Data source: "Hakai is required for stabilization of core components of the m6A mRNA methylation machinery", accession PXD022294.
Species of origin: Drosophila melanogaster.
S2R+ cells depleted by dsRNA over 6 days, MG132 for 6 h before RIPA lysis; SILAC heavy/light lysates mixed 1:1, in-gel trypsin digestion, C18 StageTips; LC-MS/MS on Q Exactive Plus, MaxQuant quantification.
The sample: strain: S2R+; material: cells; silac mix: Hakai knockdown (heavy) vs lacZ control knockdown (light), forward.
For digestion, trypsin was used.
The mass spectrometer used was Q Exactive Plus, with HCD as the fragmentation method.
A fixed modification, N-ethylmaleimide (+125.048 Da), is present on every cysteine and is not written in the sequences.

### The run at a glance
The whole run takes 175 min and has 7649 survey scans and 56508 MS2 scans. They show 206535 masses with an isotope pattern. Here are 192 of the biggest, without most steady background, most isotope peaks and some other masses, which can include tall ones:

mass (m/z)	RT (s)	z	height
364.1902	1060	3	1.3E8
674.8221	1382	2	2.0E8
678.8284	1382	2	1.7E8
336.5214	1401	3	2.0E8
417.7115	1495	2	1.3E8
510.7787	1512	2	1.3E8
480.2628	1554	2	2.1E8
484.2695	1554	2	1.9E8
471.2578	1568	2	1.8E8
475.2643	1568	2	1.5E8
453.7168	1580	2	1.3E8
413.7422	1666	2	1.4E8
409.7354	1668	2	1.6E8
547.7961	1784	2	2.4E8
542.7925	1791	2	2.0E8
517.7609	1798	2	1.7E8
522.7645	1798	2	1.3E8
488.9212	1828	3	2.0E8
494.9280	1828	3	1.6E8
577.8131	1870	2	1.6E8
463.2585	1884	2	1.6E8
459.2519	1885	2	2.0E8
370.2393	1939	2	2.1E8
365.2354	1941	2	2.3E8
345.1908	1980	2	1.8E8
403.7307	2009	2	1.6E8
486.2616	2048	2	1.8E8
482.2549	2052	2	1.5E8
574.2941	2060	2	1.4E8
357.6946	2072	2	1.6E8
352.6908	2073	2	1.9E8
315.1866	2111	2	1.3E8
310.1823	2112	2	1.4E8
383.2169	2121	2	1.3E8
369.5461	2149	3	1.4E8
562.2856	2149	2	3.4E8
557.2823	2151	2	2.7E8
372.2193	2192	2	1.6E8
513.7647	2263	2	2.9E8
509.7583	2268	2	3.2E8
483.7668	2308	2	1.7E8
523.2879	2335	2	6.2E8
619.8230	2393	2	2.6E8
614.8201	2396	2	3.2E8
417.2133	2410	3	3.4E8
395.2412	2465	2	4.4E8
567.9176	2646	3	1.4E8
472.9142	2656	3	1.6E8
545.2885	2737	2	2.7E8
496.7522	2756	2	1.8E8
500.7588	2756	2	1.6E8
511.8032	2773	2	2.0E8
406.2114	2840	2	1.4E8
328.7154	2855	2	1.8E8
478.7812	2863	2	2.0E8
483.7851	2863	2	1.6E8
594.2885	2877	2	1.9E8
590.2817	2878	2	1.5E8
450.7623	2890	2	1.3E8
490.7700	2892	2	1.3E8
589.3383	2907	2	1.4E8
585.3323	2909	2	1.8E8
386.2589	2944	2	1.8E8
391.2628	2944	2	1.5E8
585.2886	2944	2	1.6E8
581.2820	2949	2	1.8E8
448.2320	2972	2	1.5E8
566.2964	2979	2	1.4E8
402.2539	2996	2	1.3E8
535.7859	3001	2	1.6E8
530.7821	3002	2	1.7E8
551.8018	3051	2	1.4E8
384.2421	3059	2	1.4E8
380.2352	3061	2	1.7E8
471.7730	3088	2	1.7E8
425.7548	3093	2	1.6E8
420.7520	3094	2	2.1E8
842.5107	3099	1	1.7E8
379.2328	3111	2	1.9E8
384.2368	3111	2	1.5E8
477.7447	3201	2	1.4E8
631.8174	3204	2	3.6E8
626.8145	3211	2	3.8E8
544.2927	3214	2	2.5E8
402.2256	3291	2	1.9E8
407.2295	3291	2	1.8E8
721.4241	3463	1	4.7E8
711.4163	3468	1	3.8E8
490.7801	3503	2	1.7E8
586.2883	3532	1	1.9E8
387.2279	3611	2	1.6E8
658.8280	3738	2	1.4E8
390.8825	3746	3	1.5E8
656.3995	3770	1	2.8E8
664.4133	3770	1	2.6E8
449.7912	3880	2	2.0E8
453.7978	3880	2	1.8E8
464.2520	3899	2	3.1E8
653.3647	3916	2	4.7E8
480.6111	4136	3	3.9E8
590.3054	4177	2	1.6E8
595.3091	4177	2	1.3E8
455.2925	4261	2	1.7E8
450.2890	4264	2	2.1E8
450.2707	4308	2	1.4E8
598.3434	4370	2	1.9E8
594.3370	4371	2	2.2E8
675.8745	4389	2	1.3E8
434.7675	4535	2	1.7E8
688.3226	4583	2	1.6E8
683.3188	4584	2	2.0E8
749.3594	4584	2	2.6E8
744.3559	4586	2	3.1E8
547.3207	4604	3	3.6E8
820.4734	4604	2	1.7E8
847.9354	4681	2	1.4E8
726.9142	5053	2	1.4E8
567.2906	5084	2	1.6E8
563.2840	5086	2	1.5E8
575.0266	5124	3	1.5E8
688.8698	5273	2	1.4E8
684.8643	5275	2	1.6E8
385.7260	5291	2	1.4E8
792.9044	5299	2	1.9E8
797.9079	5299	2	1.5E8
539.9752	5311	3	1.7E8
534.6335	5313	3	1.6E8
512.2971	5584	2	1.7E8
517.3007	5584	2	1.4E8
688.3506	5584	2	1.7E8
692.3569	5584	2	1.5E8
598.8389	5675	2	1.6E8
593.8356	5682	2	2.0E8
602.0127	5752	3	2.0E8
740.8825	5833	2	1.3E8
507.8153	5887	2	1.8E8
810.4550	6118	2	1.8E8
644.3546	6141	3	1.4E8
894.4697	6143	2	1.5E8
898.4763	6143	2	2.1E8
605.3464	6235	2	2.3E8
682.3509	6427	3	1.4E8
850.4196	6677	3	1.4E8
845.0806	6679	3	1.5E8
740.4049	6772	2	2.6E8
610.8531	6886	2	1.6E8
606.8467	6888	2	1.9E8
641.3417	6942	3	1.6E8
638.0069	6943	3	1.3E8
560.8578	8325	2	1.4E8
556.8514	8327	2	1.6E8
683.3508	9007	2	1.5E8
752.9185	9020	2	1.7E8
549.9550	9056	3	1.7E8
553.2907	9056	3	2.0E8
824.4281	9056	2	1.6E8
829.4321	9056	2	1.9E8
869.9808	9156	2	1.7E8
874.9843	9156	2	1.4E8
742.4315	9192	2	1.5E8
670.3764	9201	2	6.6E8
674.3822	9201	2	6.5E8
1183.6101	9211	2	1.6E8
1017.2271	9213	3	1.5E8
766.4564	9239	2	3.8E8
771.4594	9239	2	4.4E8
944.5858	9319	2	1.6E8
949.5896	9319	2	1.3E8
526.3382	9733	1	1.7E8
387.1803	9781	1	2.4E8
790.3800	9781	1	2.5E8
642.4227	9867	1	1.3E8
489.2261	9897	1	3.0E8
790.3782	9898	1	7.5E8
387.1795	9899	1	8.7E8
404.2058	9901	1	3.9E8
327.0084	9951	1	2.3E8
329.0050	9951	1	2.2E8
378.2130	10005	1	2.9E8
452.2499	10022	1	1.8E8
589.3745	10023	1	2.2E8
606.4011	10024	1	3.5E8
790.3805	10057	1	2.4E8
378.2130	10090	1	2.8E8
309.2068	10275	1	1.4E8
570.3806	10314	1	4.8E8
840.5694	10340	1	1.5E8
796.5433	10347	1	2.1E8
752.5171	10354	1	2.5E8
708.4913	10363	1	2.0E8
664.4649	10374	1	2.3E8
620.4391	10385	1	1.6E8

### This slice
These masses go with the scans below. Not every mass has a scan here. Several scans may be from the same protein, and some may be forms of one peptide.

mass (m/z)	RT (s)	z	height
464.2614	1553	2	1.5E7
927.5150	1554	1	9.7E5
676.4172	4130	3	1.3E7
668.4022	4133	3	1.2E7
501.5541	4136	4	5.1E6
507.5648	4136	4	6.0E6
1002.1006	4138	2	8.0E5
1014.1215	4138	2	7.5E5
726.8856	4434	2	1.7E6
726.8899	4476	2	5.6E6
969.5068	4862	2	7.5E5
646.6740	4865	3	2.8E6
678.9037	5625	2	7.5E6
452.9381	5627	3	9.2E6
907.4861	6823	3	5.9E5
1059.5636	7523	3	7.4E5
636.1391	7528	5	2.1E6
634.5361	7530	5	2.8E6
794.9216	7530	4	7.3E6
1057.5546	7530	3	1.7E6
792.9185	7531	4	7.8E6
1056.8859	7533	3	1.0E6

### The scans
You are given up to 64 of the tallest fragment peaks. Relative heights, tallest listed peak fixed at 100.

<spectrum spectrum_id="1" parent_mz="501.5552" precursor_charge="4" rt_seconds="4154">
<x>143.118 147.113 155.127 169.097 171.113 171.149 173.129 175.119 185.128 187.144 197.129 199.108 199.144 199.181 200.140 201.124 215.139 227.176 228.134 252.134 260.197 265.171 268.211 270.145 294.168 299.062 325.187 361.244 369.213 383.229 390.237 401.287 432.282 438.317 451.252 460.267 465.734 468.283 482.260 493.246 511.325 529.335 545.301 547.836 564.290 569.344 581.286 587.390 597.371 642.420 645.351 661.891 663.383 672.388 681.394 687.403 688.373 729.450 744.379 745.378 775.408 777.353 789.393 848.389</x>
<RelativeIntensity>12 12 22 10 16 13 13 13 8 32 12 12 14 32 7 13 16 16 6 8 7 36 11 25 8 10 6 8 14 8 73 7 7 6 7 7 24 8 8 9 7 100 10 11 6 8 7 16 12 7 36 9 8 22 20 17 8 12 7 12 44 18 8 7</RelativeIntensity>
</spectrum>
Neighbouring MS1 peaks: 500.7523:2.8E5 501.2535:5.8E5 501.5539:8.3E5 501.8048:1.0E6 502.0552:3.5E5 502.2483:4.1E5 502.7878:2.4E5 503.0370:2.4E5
Best match: TPAVVKPKPPSATSIPATLK (confident, 99%)
Protein: Pre-mRNA-processing factor 19 (Prp19, Q7KLW9)
Fragment assignments: 147.113 (y1), 260.197 (y2), 361.244 (y3), 432.282 (y4), 529.335 (y5), 265.171 (y5++), 642.420 (y6), 729.450 (y7), 199.108 (b2), 270.145 (b3), 369.213 (b4), 468.283 (b5), 681.394 (b14++), 511.325 (y5-H2O), 252.134 (b3-H2O), 672.388 (b14-H2O++), 171.113 (a2), 383.229 (IPAT internal)

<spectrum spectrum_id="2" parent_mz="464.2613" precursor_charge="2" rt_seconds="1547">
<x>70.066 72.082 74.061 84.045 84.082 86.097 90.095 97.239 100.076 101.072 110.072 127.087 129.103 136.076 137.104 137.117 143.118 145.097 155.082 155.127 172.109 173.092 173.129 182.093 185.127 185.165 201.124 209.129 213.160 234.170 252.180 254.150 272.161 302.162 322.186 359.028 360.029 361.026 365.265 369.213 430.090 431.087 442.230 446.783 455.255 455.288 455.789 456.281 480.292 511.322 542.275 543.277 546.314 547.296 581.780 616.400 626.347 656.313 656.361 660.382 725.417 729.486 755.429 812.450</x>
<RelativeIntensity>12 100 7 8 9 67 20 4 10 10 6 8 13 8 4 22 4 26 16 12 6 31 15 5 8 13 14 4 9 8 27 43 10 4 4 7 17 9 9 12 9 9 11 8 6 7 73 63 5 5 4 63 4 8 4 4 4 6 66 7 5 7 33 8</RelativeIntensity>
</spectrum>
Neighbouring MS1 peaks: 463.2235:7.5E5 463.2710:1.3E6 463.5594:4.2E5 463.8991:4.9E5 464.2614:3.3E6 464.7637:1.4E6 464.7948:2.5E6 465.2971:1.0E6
Best match: ATVLTQER[Label:13C(6)15N(4)] (confident, 99%)
Protein: Pre-mRNA-processing factor 19 (Prp19, Q7KLW9)
Fragment assignments: 185.127 (y1), 442.230 (y3), 543.277 (y4), 656.361 (y5), 755.429 (y6), 173.092 (b2), 272.161 (b3), 369.213 (y6-H2O++), 155.082 (b2-H2O), 254.150 (b3-H2O), 145.097 (a2), 455.255 (p-H2O++), 173.129 (TV-CO internal), 185.165 (VL-CO internal), 201.124 (TV internal), 213.160 (VL internal), 72.082 (immonium V), 74.061 (immonium T), 84.045 (immonium E-H2O), 86.097 (immonium L/I), 101.072 (immonium Q)

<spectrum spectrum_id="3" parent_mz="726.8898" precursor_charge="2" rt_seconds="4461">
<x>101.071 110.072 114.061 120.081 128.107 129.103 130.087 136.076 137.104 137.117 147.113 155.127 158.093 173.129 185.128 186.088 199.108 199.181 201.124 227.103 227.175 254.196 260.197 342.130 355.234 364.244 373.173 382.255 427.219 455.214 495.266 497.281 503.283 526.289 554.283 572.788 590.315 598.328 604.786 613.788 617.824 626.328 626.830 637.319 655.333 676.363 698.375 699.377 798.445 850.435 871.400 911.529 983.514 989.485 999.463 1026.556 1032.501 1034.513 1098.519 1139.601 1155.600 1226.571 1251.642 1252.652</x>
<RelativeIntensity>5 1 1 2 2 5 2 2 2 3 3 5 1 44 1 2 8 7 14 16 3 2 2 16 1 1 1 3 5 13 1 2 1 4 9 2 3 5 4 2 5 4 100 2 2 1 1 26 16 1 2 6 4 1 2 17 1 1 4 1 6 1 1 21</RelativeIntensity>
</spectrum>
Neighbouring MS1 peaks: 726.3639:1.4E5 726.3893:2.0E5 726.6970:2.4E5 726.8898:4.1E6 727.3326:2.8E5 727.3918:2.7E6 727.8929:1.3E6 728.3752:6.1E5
Best match: TVPEDLVTTDQVK[Label:13C(6)15N(2)] (confident, 99%)
Protein: Pre-mRNA-processing factor 19 (Prp19, Q7KLW9)
Fragment assignments: 155.127 (y1), 254.196 (y2), 382.255 (y3), 497.281 (y4), 598.328 (y5), 699.377 (y6), 798.445 (y7), 911.529 (y8), 1026.556 (y9), 1155.600 (y10), 1252.652 (y11), 626.830 (y11++), 676.363 (y12++), 201.124 (b2), 427.219 (b4), 655.333 (b6), 137.117 (y1-H2O), 364.244 (y3-H2O), 617.824 (y11-H2O++), 637.319 (b6-H2O), 173.129 (a2), 199.108 (PE-CO internal), 227.103 (PE internal), 342.130 (PED internal), 455.214 (PEDL internal), 554.283 (PEDLV internal), 101.071 (immonium Q)

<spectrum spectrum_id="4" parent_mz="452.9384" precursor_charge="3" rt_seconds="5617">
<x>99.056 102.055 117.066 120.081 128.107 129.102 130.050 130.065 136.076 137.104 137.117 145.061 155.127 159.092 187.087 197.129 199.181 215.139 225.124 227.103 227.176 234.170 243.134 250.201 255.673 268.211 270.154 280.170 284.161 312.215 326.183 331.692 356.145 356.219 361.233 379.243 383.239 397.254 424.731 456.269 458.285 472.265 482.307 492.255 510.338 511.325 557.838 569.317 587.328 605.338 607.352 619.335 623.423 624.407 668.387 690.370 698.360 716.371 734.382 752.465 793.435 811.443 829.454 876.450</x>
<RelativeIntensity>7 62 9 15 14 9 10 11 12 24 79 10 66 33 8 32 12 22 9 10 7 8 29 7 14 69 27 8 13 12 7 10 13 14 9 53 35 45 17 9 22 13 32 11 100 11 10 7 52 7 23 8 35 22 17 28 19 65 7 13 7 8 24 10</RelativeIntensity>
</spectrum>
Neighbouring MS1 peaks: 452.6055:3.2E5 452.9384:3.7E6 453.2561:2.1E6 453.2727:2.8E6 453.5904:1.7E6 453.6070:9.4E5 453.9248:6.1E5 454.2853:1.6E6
Best match: ELK[Label:13C(6)15N(2)]PEELIEIK[Label:13C(6)15N(2)] (confident, 99%)
Protein: Pre-mRNA-processing factor 19 (Prp19, Q7KLW9)
Fragment assignments: 155.127 (y1), 268.211 (y2), 397.254 (y3), 510.338 (y4), 255.673 (y4++), 623.423 (y5), 312.215 (y5++), 752.465 (y6), 557.838 (y9++), 243.134 (b2), 379.243 (b3), 605.338 (b5), 734.382 (b6), 137.117 (y1-H2O), 250.201 (y2-H2O), 225.124 (b2-H2O), 361.233 (b3-H2O), 458.285 (b4-H2O), 587.328 (b5-H2O), 716.371 (b6-H2O), 829.454 (b7-H2O), 472.265 (b8-NH3++), 102.055 (a1), 215.139 (a2), 199.181 (LI-CO internal), 227.103 (PE internal), 227.176 (LI internal), 234.170 (K[Label:13C(6)15N(2)]P internal), 356.145 (PEE internal), 356.219 (ELI internal), 492.255 (K[Label:13C(6)15N(2)]PEE internal)

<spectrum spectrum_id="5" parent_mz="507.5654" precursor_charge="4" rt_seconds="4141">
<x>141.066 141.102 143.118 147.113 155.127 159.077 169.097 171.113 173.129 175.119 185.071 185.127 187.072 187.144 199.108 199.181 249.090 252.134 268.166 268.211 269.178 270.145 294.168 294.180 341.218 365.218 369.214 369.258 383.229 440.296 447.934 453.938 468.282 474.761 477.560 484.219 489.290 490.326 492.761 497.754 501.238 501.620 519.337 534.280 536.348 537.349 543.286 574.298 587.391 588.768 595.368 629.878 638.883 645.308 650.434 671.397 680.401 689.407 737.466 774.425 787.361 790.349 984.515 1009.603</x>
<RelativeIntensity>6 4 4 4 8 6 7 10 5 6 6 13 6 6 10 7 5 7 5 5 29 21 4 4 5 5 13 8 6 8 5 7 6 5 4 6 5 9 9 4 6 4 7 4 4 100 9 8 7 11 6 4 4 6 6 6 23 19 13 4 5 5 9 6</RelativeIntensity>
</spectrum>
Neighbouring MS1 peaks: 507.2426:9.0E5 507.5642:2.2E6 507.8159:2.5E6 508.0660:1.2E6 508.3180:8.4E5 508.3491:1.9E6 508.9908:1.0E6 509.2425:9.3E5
Relative to scan 1, the neutral mass is about 24.04 Da heavier. Recurring here: scan 1's b2, b3, b4 and b5.
Best match: TPAVVK[Label:13C(6)15N(2)]PK[Label:13C(6)15N(2)]PPSATSIPATLK[Label:13C(6)15N(2)] (confident, 99%)
Protein: Pre-mRNA-processing factor 19 (Prp19, Q7KLW9)
Fragment assignments: 155.127 (y1), 268.211 (y2), 369.258 (y3), 440.296 (y4), 537.349 (y5), 269.178 (y5++), 650.434 (y6), 737.466 (y7), 199.108 (b2), 270.145 (b3), 369.214 (b4), 468.282 (b5), 595.368 (b12++), 689.407 (b14++), 519.337 (y5-H2O), 252.134 (b3-H2O), 680.401 (b14-H2O++), 171.113 (a2), 341.218 (a4), 141.066 (SA-H2O internal), 141.102 (PA-CO internal), 159.077 (SA internal), 169.097 (PA internal), 268.166 (PAV internal), 383.229 (IPAT internal)

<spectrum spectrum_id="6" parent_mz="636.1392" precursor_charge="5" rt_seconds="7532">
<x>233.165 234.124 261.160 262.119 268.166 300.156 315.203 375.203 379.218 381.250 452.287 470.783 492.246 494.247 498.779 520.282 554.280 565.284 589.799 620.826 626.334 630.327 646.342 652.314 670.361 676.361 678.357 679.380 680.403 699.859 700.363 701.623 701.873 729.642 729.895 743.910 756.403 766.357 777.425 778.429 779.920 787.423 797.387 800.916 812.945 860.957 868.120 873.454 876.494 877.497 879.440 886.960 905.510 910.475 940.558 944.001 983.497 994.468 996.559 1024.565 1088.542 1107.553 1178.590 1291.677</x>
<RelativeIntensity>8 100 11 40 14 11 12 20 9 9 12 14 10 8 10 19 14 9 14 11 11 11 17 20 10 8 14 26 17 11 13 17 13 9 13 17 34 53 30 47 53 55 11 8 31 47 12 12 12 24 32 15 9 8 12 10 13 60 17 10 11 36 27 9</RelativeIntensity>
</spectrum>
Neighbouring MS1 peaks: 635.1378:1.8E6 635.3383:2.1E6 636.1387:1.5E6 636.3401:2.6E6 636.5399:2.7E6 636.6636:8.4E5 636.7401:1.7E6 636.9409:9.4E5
Best match: NFLTVASHPGLHSASVPGILALDINSADHSK[Label:13C(6)15N(2)] (confident, 99%)
Protein: Pre-mRNA-processing factor 19 (Prp19, Q7KLW9)
Fragment assignments: 379.218 (y3), 494.247 (y4), 565.284 (y5), 652.314 (y6), 766.357 (y7), 879.440 (y8), 994.468 (y9), 1107.553 (y10), 554.280 (y10++), 1178.590 (y11), 589.799 (y11++), 1291.677 (y12), 646.342 (y12++), 779.920 (y15++), 520.282 (y15+++), 868.120 (y26+++), 262.119 (b2), 375.203 (b3), 886.960 (b18++), 800.916 (b16-H2O++), 234.124 (a2), 233.165 (FL-CO internal), 261.160 (FL internal), 268.166 (PGL internal), 300.156 (ALD internal), 381.250 (PGIL internal), 452.287 (PGILA internal)

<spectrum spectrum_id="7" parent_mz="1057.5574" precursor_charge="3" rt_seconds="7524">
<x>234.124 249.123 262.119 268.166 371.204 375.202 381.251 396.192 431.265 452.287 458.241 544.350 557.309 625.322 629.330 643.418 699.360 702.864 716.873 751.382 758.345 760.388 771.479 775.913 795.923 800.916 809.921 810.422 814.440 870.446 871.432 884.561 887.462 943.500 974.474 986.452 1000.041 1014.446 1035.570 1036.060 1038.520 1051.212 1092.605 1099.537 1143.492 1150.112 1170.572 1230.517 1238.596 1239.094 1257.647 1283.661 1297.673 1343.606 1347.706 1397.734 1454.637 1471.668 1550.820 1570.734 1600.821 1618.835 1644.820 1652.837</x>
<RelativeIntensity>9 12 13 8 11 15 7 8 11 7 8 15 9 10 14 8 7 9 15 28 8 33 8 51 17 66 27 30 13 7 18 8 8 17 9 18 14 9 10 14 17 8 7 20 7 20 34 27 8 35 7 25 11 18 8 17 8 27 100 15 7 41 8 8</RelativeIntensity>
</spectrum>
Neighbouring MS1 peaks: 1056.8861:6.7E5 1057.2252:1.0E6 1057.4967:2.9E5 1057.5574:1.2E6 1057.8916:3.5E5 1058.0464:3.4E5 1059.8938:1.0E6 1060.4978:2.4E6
Best match: NFLTVASHPGLHSASVPGILALDINSADHSK selected as M+2 (probable, 90%)
Protein: Pre-mRNA-processing factor 19 (Prp19, Q7KLW9)
Fragment assignments: 371.204 (y3), 758.345 (y7), 871.432 (y8), 986.452 (y9), 1099.537 (y10), 1170.572 (y11), 1283.661 (y12), 1550.820 (y15), 775.913 (y15++), 1150.112 (y23++), 1297.673 (y26++), 1397.734 (y28++), 262.119 (b2), 375.202 (b3), 870.446 (b8), 716.873 (b14++), 760.388 (b15++), 1618.835 (b16), 809.921 (b16++), 943.500 (b19++), 1000.041 (b20++), 1035.570 (b21++), 458.241 (b4-H2O), 557.309 (b5-H2O), 629.330 (b6-NH3), 1257.647 (b12-NH3), 751.382 (b15-H2O++), 1600.821 (b16-H2O), 800.916 (b16-H2O++), 234.124 (a2), 1051.212 (p-NH3+++), 268.166 (PGL internal), 381.251 (PGIL internal), 452.287 (PGILA internal), 810.422 (b16++ isotope)

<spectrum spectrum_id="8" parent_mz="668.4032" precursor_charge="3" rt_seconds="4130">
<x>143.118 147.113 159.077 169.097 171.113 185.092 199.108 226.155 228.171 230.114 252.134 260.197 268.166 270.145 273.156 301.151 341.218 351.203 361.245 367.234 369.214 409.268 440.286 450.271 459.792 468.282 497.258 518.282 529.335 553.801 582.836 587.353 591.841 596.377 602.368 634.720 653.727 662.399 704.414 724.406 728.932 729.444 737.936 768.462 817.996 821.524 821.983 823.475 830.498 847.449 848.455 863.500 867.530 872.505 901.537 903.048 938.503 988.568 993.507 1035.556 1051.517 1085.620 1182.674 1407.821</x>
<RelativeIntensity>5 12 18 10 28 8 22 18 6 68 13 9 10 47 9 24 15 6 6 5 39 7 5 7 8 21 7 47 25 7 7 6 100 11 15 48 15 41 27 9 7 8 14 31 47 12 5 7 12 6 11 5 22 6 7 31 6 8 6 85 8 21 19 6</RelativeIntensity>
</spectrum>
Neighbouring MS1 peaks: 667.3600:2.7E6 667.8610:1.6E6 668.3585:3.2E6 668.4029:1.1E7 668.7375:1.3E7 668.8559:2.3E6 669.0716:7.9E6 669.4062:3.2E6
Same neutral mass as scan 1, at another charge and at about the same time. The peaks in common include that scan's b3, b4, b5, y1, y2, y3, y5 and y7.
Best match: TPAVVKPKPPSATSIPATLK (confident, 99%)
Protein: Pre-mRNA-processing factor 19 (Prp19, Q7KLW9)
Fragment assignments: 147.113 (y1), 260.197 (y2), 361.245 (y3), 529.335 (y5), 729.444 (y7), 830.498 (y8), 901.537 (y9), 988.568 (y10), 1085.620 (y11), 1182.674 (y12), 591.841 (y12++), 1407.821 (y14), 704.414 (y14++), 768.462 (y15++), 817.996 (y16++), 867.530 (y17++), 903.048 (y18++), 602.368 (y18+++), 634.720 (y19+++), 199.108 (b2), 270.145 (b3), 369.214 (b4), 468.282 (b5), 596.377 (b6), 821.524 (b8), 459.792 (b9++), 587.353 (b12++), 737.936 (b15++), 821.983 (b17++), 872.505 (b18++), 582.836 (y12-H2O++), 252.134 (b3-H2O), 351.203 (b4-H2O), 450.271 (b5-H2O), 728.932 (b15-H2O++), 863.500 (b18-H2O++), 171.113 (a2), 341.218 (a4), 440.286 (a5), 662.399 (p-H2O+++), 159.077 (SA internal), 169.097 (PA internal), 185.092 (PS internal), 226.155 (KP internal), 228.171 (VK internal), 268.166 (PAV internal), 367.234 (PAVV internal)

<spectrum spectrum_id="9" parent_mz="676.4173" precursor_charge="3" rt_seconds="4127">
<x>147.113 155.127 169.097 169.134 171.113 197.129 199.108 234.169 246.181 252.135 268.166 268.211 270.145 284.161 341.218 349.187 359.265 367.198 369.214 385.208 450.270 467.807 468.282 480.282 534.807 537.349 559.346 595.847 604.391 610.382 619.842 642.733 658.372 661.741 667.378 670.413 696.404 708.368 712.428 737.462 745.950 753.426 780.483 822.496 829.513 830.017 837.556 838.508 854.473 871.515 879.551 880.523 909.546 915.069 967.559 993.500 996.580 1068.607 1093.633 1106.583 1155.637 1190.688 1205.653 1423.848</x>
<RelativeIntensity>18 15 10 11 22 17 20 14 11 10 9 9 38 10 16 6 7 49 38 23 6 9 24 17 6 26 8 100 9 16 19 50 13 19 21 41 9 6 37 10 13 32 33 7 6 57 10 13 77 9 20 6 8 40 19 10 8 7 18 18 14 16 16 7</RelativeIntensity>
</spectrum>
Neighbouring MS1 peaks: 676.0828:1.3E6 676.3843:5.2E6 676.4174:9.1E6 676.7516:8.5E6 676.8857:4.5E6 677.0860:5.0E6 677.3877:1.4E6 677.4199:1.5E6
The same neutral mass as scan 5, at another charge and at about the same time. Shared peaks include scan 5's b2, b3, b4, b5, y1, y2, y5 and y7.
Best match: TPAVVK[Label:13C(6)15N(2)]PK[Label:13C(6)15N(2)]PPSATSIPATLK[Label:13C(6)15N(2)] (confident, 99%)
Protein: Pre-mRNA-processing factor 19 (Prp19, Q7KLW9)
Fragment assignments: 155.127 (y1), 268.211 (y2), 537.349 (y5), 737.462 (y7), 838.508 (y8), 909.546 (y9), 996.580 (y10), 1093.633 (y11), 1190.688 (y12), 595.847 (y12++), 1423.848 (y14), 712.428 (y14++), 780.483 (y15++), 830.017 (y16++), 879.551 (y17++), 915.069 (y18++), 610.382 (y18+++), 642.733 (y19+++), 199.108 (b2), 270.145 (b3), 369.214 (b4), 468.282 (b5), 604.391 (b6), 837.556 (b8), 467.807 (b9++), 745.950 (b15++), 880.523 (b18++), 252.135 (b3-H2O), 450.270 (b5-H2O), 871.515 (b18-H2O++), 171.113 (a2), 341.218 (a4), 670.413 (p-H2O+++), 169.097 (PA internal), 234.169 (K[Label:13C(6)15N(2)]P internal), 268.166 (PAV internal)

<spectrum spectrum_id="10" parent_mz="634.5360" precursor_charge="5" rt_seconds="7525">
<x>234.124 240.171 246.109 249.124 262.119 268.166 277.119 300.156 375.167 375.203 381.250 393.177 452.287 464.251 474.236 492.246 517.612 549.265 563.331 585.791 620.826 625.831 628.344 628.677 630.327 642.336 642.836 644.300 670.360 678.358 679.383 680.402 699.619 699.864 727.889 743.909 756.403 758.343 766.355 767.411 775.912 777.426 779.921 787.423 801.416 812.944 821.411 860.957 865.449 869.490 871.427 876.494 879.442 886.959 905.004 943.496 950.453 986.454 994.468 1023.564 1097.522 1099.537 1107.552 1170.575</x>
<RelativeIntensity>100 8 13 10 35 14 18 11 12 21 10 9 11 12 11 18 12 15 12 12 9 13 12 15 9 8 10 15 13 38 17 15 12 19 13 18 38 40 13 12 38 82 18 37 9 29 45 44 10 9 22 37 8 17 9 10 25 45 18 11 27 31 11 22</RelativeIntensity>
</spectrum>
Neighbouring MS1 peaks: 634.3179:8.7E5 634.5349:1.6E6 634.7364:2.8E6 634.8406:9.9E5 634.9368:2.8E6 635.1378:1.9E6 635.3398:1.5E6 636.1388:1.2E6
Against scan 6, the neutral mass is about 8.02 Da lighter. Shared peaks include scan 6's b2, b3 and b18++. Shifted by that mass: that scan's y6 to 644.300, y7 to 758.343, y8 to 871.427, y9 to 986.454, y10 to 1099.537.
Best match: NFLTVASHPGLHSASVPGILALDINSADHSK (probable, 90%)
Protein: Pre-mRNA-processing factor 19 (Prp19, Q7KLW9)
Fragment assignments: 644.300 (y6), 758.343 (y7), 871.427 (y8), 986.454 (y9), 1099.537 (y10), 1170.575 (y11), 585.791 (y11++), 642.336 (y12++), 775.912 (y15++), 517.612 (y15+++), 865.449 (y26+++), 262.119 (b2), 375.203 (b3), 886.959 (b18++), 943.496 (b19++), 628.344 (b6-H2O), 234.124 (a2), 246.109 (SAS internal), 268.166 (PGL internal), 300.156 (ALD internal), 381.250 (PGIL internal), 452.287 (PGILA internal), 642.836 (y12++ isotope)

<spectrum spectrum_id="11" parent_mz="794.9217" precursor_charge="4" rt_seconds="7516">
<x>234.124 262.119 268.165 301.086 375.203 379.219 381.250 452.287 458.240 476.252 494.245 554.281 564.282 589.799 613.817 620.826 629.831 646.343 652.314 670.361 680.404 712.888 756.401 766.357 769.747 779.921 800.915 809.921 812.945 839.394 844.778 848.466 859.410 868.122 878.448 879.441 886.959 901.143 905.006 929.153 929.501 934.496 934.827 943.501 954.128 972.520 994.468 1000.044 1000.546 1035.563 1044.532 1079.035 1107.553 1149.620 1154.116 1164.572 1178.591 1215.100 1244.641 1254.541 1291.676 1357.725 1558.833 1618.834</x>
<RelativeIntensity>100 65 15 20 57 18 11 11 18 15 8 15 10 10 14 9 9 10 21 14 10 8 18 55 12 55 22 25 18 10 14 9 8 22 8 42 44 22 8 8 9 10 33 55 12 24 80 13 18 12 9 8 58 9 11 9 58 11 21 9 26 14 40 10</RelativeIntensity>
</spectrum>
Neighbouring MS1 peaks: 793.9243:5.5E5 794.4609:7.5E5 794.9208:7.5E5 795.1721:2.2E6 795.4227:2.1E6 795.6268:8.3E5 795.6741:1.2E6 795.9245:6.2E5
The same neutral mass as scan 6, in a different charge state and at about the same time. The peaks in common include that scan's y10, y10++, y11, y11++, y12, y12++, y15++ and y26+++.
Best match: NFLTVASHPGLHSASVPGILALDINSADHSK[Label:13C(6)15N(2)] (confident, 99%)
Protein: Pre-mRNA-processing factor 19 (Prp19, Q7KLW9)
Fragment assignments: 379.219 (y3), 494.245 (y4), 652.314 (y6), 766.357 (y7), 879.441 (y8), 994.468 (y9), 1107.553 (y10), 554.281 (y10++), 1178.591 (y11), 589.799 (y11++), 1291.676 (y12), 646.343 (y12++), 1558.833 (y15), 779.921 (y15++), 1154.116 (y23++), 769.747 (y23+++), 868.122 (y26+++), 901.143 (y27+++), 934.827 (y28+++), 972.520 (y29+++), 262.119 (b2), 375.203 (b3), 476.252 (b4), 1618.834 (b16), 809.921 (b16++), 886.959 (b18++), 943.501 (b19++), 1000.044 (b20++), 1035.563 (b21++), 1149.620 (b23++), 458.240 (b4-H2O), 800.915 (b16-H2O++), 878.448 (b18-NH3++), 934.496 (b19-H2O++), 234.124 (a2), 268.165 (PGL internal), 381.250 (PGIL internal), 452.287 (PGILA internal), 1000.546 (b20++ isotope)

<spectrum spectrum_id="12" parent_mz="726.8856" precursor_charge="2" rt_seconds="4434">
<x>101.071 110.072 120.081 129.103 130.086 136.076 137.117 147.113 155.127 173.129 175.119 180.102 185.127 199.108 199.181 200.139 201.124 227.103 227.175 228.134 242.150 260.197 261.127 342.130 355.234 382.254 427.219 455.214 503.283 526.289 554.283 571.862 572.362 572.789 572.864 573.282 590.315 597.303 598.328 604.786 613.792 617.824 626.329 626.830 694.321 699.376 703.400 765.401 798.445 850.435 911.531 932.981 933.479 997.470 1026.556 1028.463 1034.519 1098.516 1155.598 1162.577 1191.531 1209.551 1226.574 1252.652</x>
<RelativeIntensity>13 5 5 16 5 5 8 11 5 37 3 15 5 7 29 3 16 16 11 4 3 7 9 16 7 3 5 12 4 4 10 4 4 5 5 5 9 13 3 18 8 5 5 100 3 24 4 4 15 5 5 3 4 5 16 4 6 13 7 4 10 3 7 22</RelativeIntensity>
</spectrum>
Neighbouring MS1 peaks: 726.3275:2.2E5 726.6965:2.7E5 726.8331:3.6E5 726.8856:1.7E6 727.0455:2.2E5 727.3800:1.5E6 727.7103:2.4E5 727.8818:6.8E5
Same precursor as scan 3 and at about the same time. Recurring here: that scan's y5, y6, y7, y8, y9, y10, y11 and y11++.
Best match: TVPEDLVTTDQVK[Label:13C(6)15N(2)] (probable, 90%)
Protein: Pre-mRNA-processing factor 19 (Prp19, Q7KLW9)
Fragment assignments: 155.127 (y1), 382.254 (y3), 598.328 (y5), 699.376 (y6), 798.445 (y7), 911.531 (y8), 1026.556 (y9), 1155.598 (y10), 1252.652 (y11), 626.830 (y11++), 201.124 (b2), 427.219 (b4), 137.117 (y1-H2O), 617.824 (y11-H2O++), 173.129 (a2), 199.108 (PE-CO internal), 200.139 (QV-CO internal), 227.103 (PE internal), 228.134 (QV internal), 342.130 (PED internal), 455.214 (PEDL internal), 554.283 (PEDLV internal), 101.071 (immonium Q)

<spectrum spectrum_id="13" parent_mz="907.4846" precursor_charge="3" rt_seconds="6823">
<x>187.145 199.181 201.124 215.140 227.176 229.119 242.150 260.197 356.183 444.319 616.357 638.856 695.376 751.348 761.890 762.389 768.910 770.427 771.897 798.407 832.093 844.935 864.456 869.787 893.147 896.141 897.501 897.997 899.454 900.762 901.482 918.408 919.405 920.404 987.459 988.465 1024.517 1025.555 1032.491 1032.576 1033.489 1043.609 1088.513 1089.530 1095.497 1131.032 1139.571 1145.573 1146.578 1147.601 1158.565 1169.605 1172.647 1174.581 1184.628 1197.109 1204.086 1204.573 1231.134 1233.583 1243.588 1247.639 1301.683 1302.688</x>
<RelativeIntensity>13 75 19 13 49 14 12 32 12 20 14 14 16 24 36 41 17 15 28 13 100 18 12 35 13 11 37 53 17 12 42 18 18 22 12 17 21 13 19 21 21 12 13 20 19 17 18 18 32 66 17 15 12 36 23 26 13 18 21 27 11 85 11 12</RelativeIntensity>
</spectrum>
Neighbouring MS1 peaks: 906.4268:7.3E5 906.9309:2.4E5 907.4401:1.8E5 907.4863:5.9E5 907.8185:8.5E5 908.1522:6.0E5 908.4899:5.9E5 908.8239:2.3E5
Best match: ILTGGNDKNATVFNKDTEQMVAILK (probable, 90%)
Protein: Pre-mRNA-processing factor 19 (Prp19, Q7KLW9)
Fragment assignments: 260.197 (y2), 187.145 (y3++), 444.319 (y4), 1032.576 (y9), 1147.601 (y10), 695.376 (y12++), 768.910 (y13++), 1025.555 (y18++), 1197.109 (y22++), 798.407 (y22+++), 1247.639 (y23++), 832.093 (y23+++), 869.787 (y24+++), 227.176 (b2), 1184.628 (b12), 844.935 (b16++), 1089.530 (b20++), 1174.581 (b22++), 1231.134 (b23++), 199.181 (a2), 901.482 (p-H2O+++)

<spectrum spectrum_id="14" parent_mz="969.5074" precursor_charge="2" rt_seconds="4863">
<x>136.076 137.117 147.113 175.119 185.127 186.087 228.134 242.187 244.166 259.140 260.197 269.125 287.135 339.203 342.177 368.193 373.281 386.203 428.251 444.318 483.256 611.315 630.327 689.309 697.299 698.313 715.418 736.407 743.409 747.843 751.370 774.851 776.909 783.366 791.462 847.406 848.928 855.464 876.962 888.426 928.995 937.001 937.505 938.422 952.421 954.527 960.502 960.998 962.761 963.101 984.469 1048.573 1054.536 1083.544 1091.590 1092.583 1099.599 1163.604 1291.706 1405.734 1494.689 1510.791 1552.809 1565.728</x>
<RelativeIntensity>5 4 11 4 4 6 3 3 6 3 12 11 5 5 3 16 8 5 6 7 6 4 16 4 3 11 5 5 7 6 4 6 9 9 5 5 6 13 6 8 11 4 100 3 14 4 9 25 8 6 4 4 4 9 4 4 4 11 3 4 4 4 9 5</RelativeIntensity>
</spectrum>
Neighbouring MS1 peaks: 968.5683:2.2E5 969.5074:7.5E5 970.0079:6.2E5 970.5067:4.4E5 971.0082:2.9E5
Relative to scan 13, this peptide measures about 782.43 Da lighter. Recurring here: that scan's y2 and y4. Shifted by that mass, divided by the ion's charge: that scan's b20++ to 698.313 (b12++ here), b22++ to 783.366 (b14++ here).
Best match: NATVFNKDTEQM[Oxidation]VAILK (confident, 99%)
Protein: Pre-mRNA-processing factor 19 (Prp19, Q7KLW9)
Fragment assignments: 147.113 (y1), 260.197 (y2), 373.281 (y3), 444.318 (y4), 1048.573 (y9), 1163.604 (y10), 1405.734 (y12), 1552.809 (y13), 776.909 (y13++), 876.962 (y15++), 186.087 (b2), 287.135 (b3), 386.203 (b4), 698.313 (b12++), 1494.689 (b13), 747.843 (b13++), 1565.728 (b14), 783.366 (b14++), 242.187 (y2-H2O), 1099.599 (y10-CH4SO), 269.125 (b3-H2O), 368.193 (b4-H2O), 689.309 (b12-H2O++), 774.851 (b14-NH3++), 259.140 (a3), 937.505 (p-CH4SO++), 960.502 (p-H2O++), 960.998 (p-NH3++), 185.127 (AI internal)

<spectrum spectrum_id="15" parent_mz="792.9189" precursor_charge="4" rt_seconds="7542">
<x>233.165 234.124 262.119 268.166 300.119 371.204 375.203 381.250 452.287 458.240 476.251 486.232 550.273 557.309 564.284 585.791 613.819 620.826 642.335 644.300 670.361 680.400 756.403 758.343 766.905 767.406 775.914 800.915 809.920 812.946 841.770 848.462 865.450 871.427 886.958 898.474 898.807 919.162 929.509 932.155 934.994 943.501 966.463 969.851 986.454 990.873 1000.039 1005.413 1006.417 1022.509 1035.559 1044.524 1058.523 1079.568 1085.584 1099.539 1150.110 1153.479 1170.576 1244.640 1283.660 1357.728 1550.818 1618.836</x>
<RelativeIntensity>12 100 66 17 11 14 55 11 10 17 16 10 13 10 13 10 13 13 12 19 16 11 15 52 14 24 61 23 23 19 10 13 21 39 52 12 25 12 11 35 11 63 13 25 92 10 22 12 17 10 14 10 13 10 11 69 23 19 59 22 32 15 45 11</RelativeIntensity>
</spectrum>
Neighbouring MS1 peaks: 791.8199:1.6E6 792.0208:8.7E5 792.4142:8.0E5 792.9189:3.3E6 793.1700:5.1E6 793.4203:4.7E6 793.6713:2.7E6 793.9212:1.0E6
The same neutral mass as scan 10, in a different charge state and at about the same time. Recurring here: scan 10's y8, y9, y10, y11, y11++, y12++, y15++ and y26+++.
Best match: NFLTVASHPGLHSASVPGILALDINSADHSK (confident, 99%)
Protein: Pre-mRNA-processing factor 19 (Prp19, Q7KLW9)
Fragment assignments: 371.204 (y3), 486.232 (y4), 644.300 (y6), 758.343 (y7), 871.427 (y8), 986.454 (y9), 1099.539 (y10), 550.273 (y10++), 1170.576 (y11), 585.791 (y11++), 1283.660 (y12), 642.335 (y12++), 1550.818 (y15), 775.914 (y15++), 1150.110 (y23++), 841.770 (y25+++), 865.450 (y26+++), 898.474 (y27+++), 932.155 (y28+++), 969.851 (y29+++), 262.119 (b2), 375.203 (b3), 476.251 (b4), 1618.836 (b16), 809.920 (b16++), 886.958 (b18++), 943.501 (b19++), 1000.039 (b20++), 1035.559 (b21++), 766.905 (y15-H2O++), 767.406 (y15-NH3++), 458.240 (b4-H2O), 557.309 (b5-H2O), 800.915 (b16-H2O++), 934.994 (b19-NH3++), 234.124 (a2), 268.166 (PGL internal), 381.250 (PGIL internal), 452.287 (PGILA internal), 898.807 (y27+++ isotope)

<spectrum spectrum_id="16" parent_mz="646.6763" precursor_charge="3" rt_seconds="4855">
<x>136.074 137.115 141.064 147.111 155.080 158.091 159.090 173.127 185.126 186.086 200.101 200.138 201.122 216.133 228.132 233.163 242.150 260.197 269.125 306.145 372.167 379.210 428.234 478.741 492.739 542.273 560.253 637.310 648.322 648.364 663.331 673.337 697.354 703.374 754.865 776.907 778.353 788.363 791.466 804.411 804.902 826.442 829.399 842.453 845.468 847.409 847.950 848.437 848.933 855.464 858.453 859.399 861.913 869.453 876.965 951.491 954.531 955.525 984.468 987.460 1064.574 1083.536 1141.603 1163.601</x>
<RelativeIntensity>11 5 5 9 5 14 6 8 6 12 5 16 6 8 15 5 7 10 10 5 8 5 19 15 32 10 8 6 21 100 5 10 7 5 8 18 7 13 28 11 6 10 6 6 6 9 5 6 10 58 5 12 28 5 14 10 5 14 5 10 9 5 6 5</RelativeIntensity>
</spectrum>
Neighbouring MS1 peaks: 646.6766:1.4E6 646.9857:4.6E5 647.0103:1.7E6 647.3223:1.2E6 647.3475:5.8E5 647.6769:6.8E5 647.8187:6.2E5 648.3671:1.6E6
The same neutral mass as scan 14, in a different charge state and at about the same time. Shared peaks include that scan's b2, y1, y2, y10, y13++ and y15++.
Best match: NATVFNKDTEQM[Oxidation]VAILK (probable, 90%)
Protein: Pre-mRNA-processing factor 19 (Prp19, Q7KLW9)
Fragment assignments: 147.111 (y1), 260.197 (y2), 1163.601 (y10), 703.374 (y12++), 776.907 (y13++), 826.442 (y14++), 876.965 (y15++), 186.086 (b2), 269.125 (b3-H2O), 158.091 (a2)

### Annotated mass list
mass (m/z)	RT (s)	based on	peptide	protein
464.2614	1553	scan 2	ATVLTQER[Label:13C(6)15N(4)]	Prp19
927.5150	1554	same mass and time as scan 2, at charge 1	ATVLTQER[Label:13C(6)15N(4)]	Prp19
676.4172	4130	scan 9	TPAVVK[Label:13C(6)15N(2)]PK[Label:13C(6)15N(2)]PPSATSIPATLK[Label:13C(6)15N(2)]	Prp19
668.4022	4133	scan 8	TPAVVKPKPPSATSIPATLK	Prp19
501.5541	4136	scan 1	TPAVVKPKPPSATSIPATLK	Prp19
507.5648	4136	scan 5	TPAVVK[Label:13C(6)15N(2)]PK[Label:13C(6)15N(2)]PPSATSIPATLK[Label:13C(6)15N(2)]	Prp19
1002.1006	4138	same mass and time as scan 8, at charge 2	TPAVVKPKPPSATSIPATLK	Prp19
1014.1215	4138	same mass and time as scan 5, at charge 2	TPAVVK[Label:13C(6)15N(2)]PK[Label:13C(6)15N(2)]PPSATSIPATLK[Label:13C(6)15N(2)]	Prp19
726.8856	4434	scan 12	TVPEDLVTTDQVK[Label:13C(6)15N(2)]	Prp19
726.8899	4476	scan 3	TVPEDLVTTDQVK[Label:13C(6)15N(2)]	Prp19
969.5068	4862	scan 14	NATVFNKDTEQM[Oxidation]VAILK	Prp19
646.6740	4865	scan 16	NATVFNKDTEQM[Oxidation]VAILK	Prp19
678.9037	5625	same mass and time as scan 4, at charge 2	ELK[Label:13C(6)15N(2)]PEELIEIK[Label:13C(6)15N(2)]	Prp19
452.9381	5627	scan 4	ELK[Label:13C(6)15N(2)]PEELIEIK[Label:13C(6)15N(2)]	Prp19
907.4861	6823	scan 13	ILTGGNDKNATVFNKDTEQMVAILK	Prp19
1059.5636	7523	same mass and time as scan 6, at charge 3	NFLTVASHPGLHSASVPGILALDINSADHSK[Label:13C(6)15N(2)]	Prp19
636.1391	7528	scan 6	NFLTVASHPGLHSASVPGILALDINSADHSK[Label:13C(6)15N(2)]	Prp19
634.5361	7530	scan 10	NFLTVASHPGLHSASVPGILALDINSADHSK	Prp19
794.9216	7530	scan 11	NFLTVASHPGLHSASVPGILALDINSADHSK[Label:13C(6)15N(2)]	Prp19
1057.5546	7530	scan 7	NFLTVASHPGLHSASVPGILALDINSADHSK selected as M+2	Prp19
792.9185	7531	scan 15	NFLTVASHPGLHSASVPGILALDINSADHSK	Prp19
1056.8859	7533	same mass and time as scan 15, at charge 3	NFLTVASHPGLHSASVPGILALDINSADHSK	Prp19

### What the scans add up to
- Scans 1, 2, 3, 4, 5, 6, 7, 8, 9, 10, 11, 12, 13, 14, 15 and 16: 7 peptides of Pre-mRNA-processing factor 19 (Prp19, Q7KLW9). These scans cover residues 46-76, 181-188 and 194-262 of its 505 residues.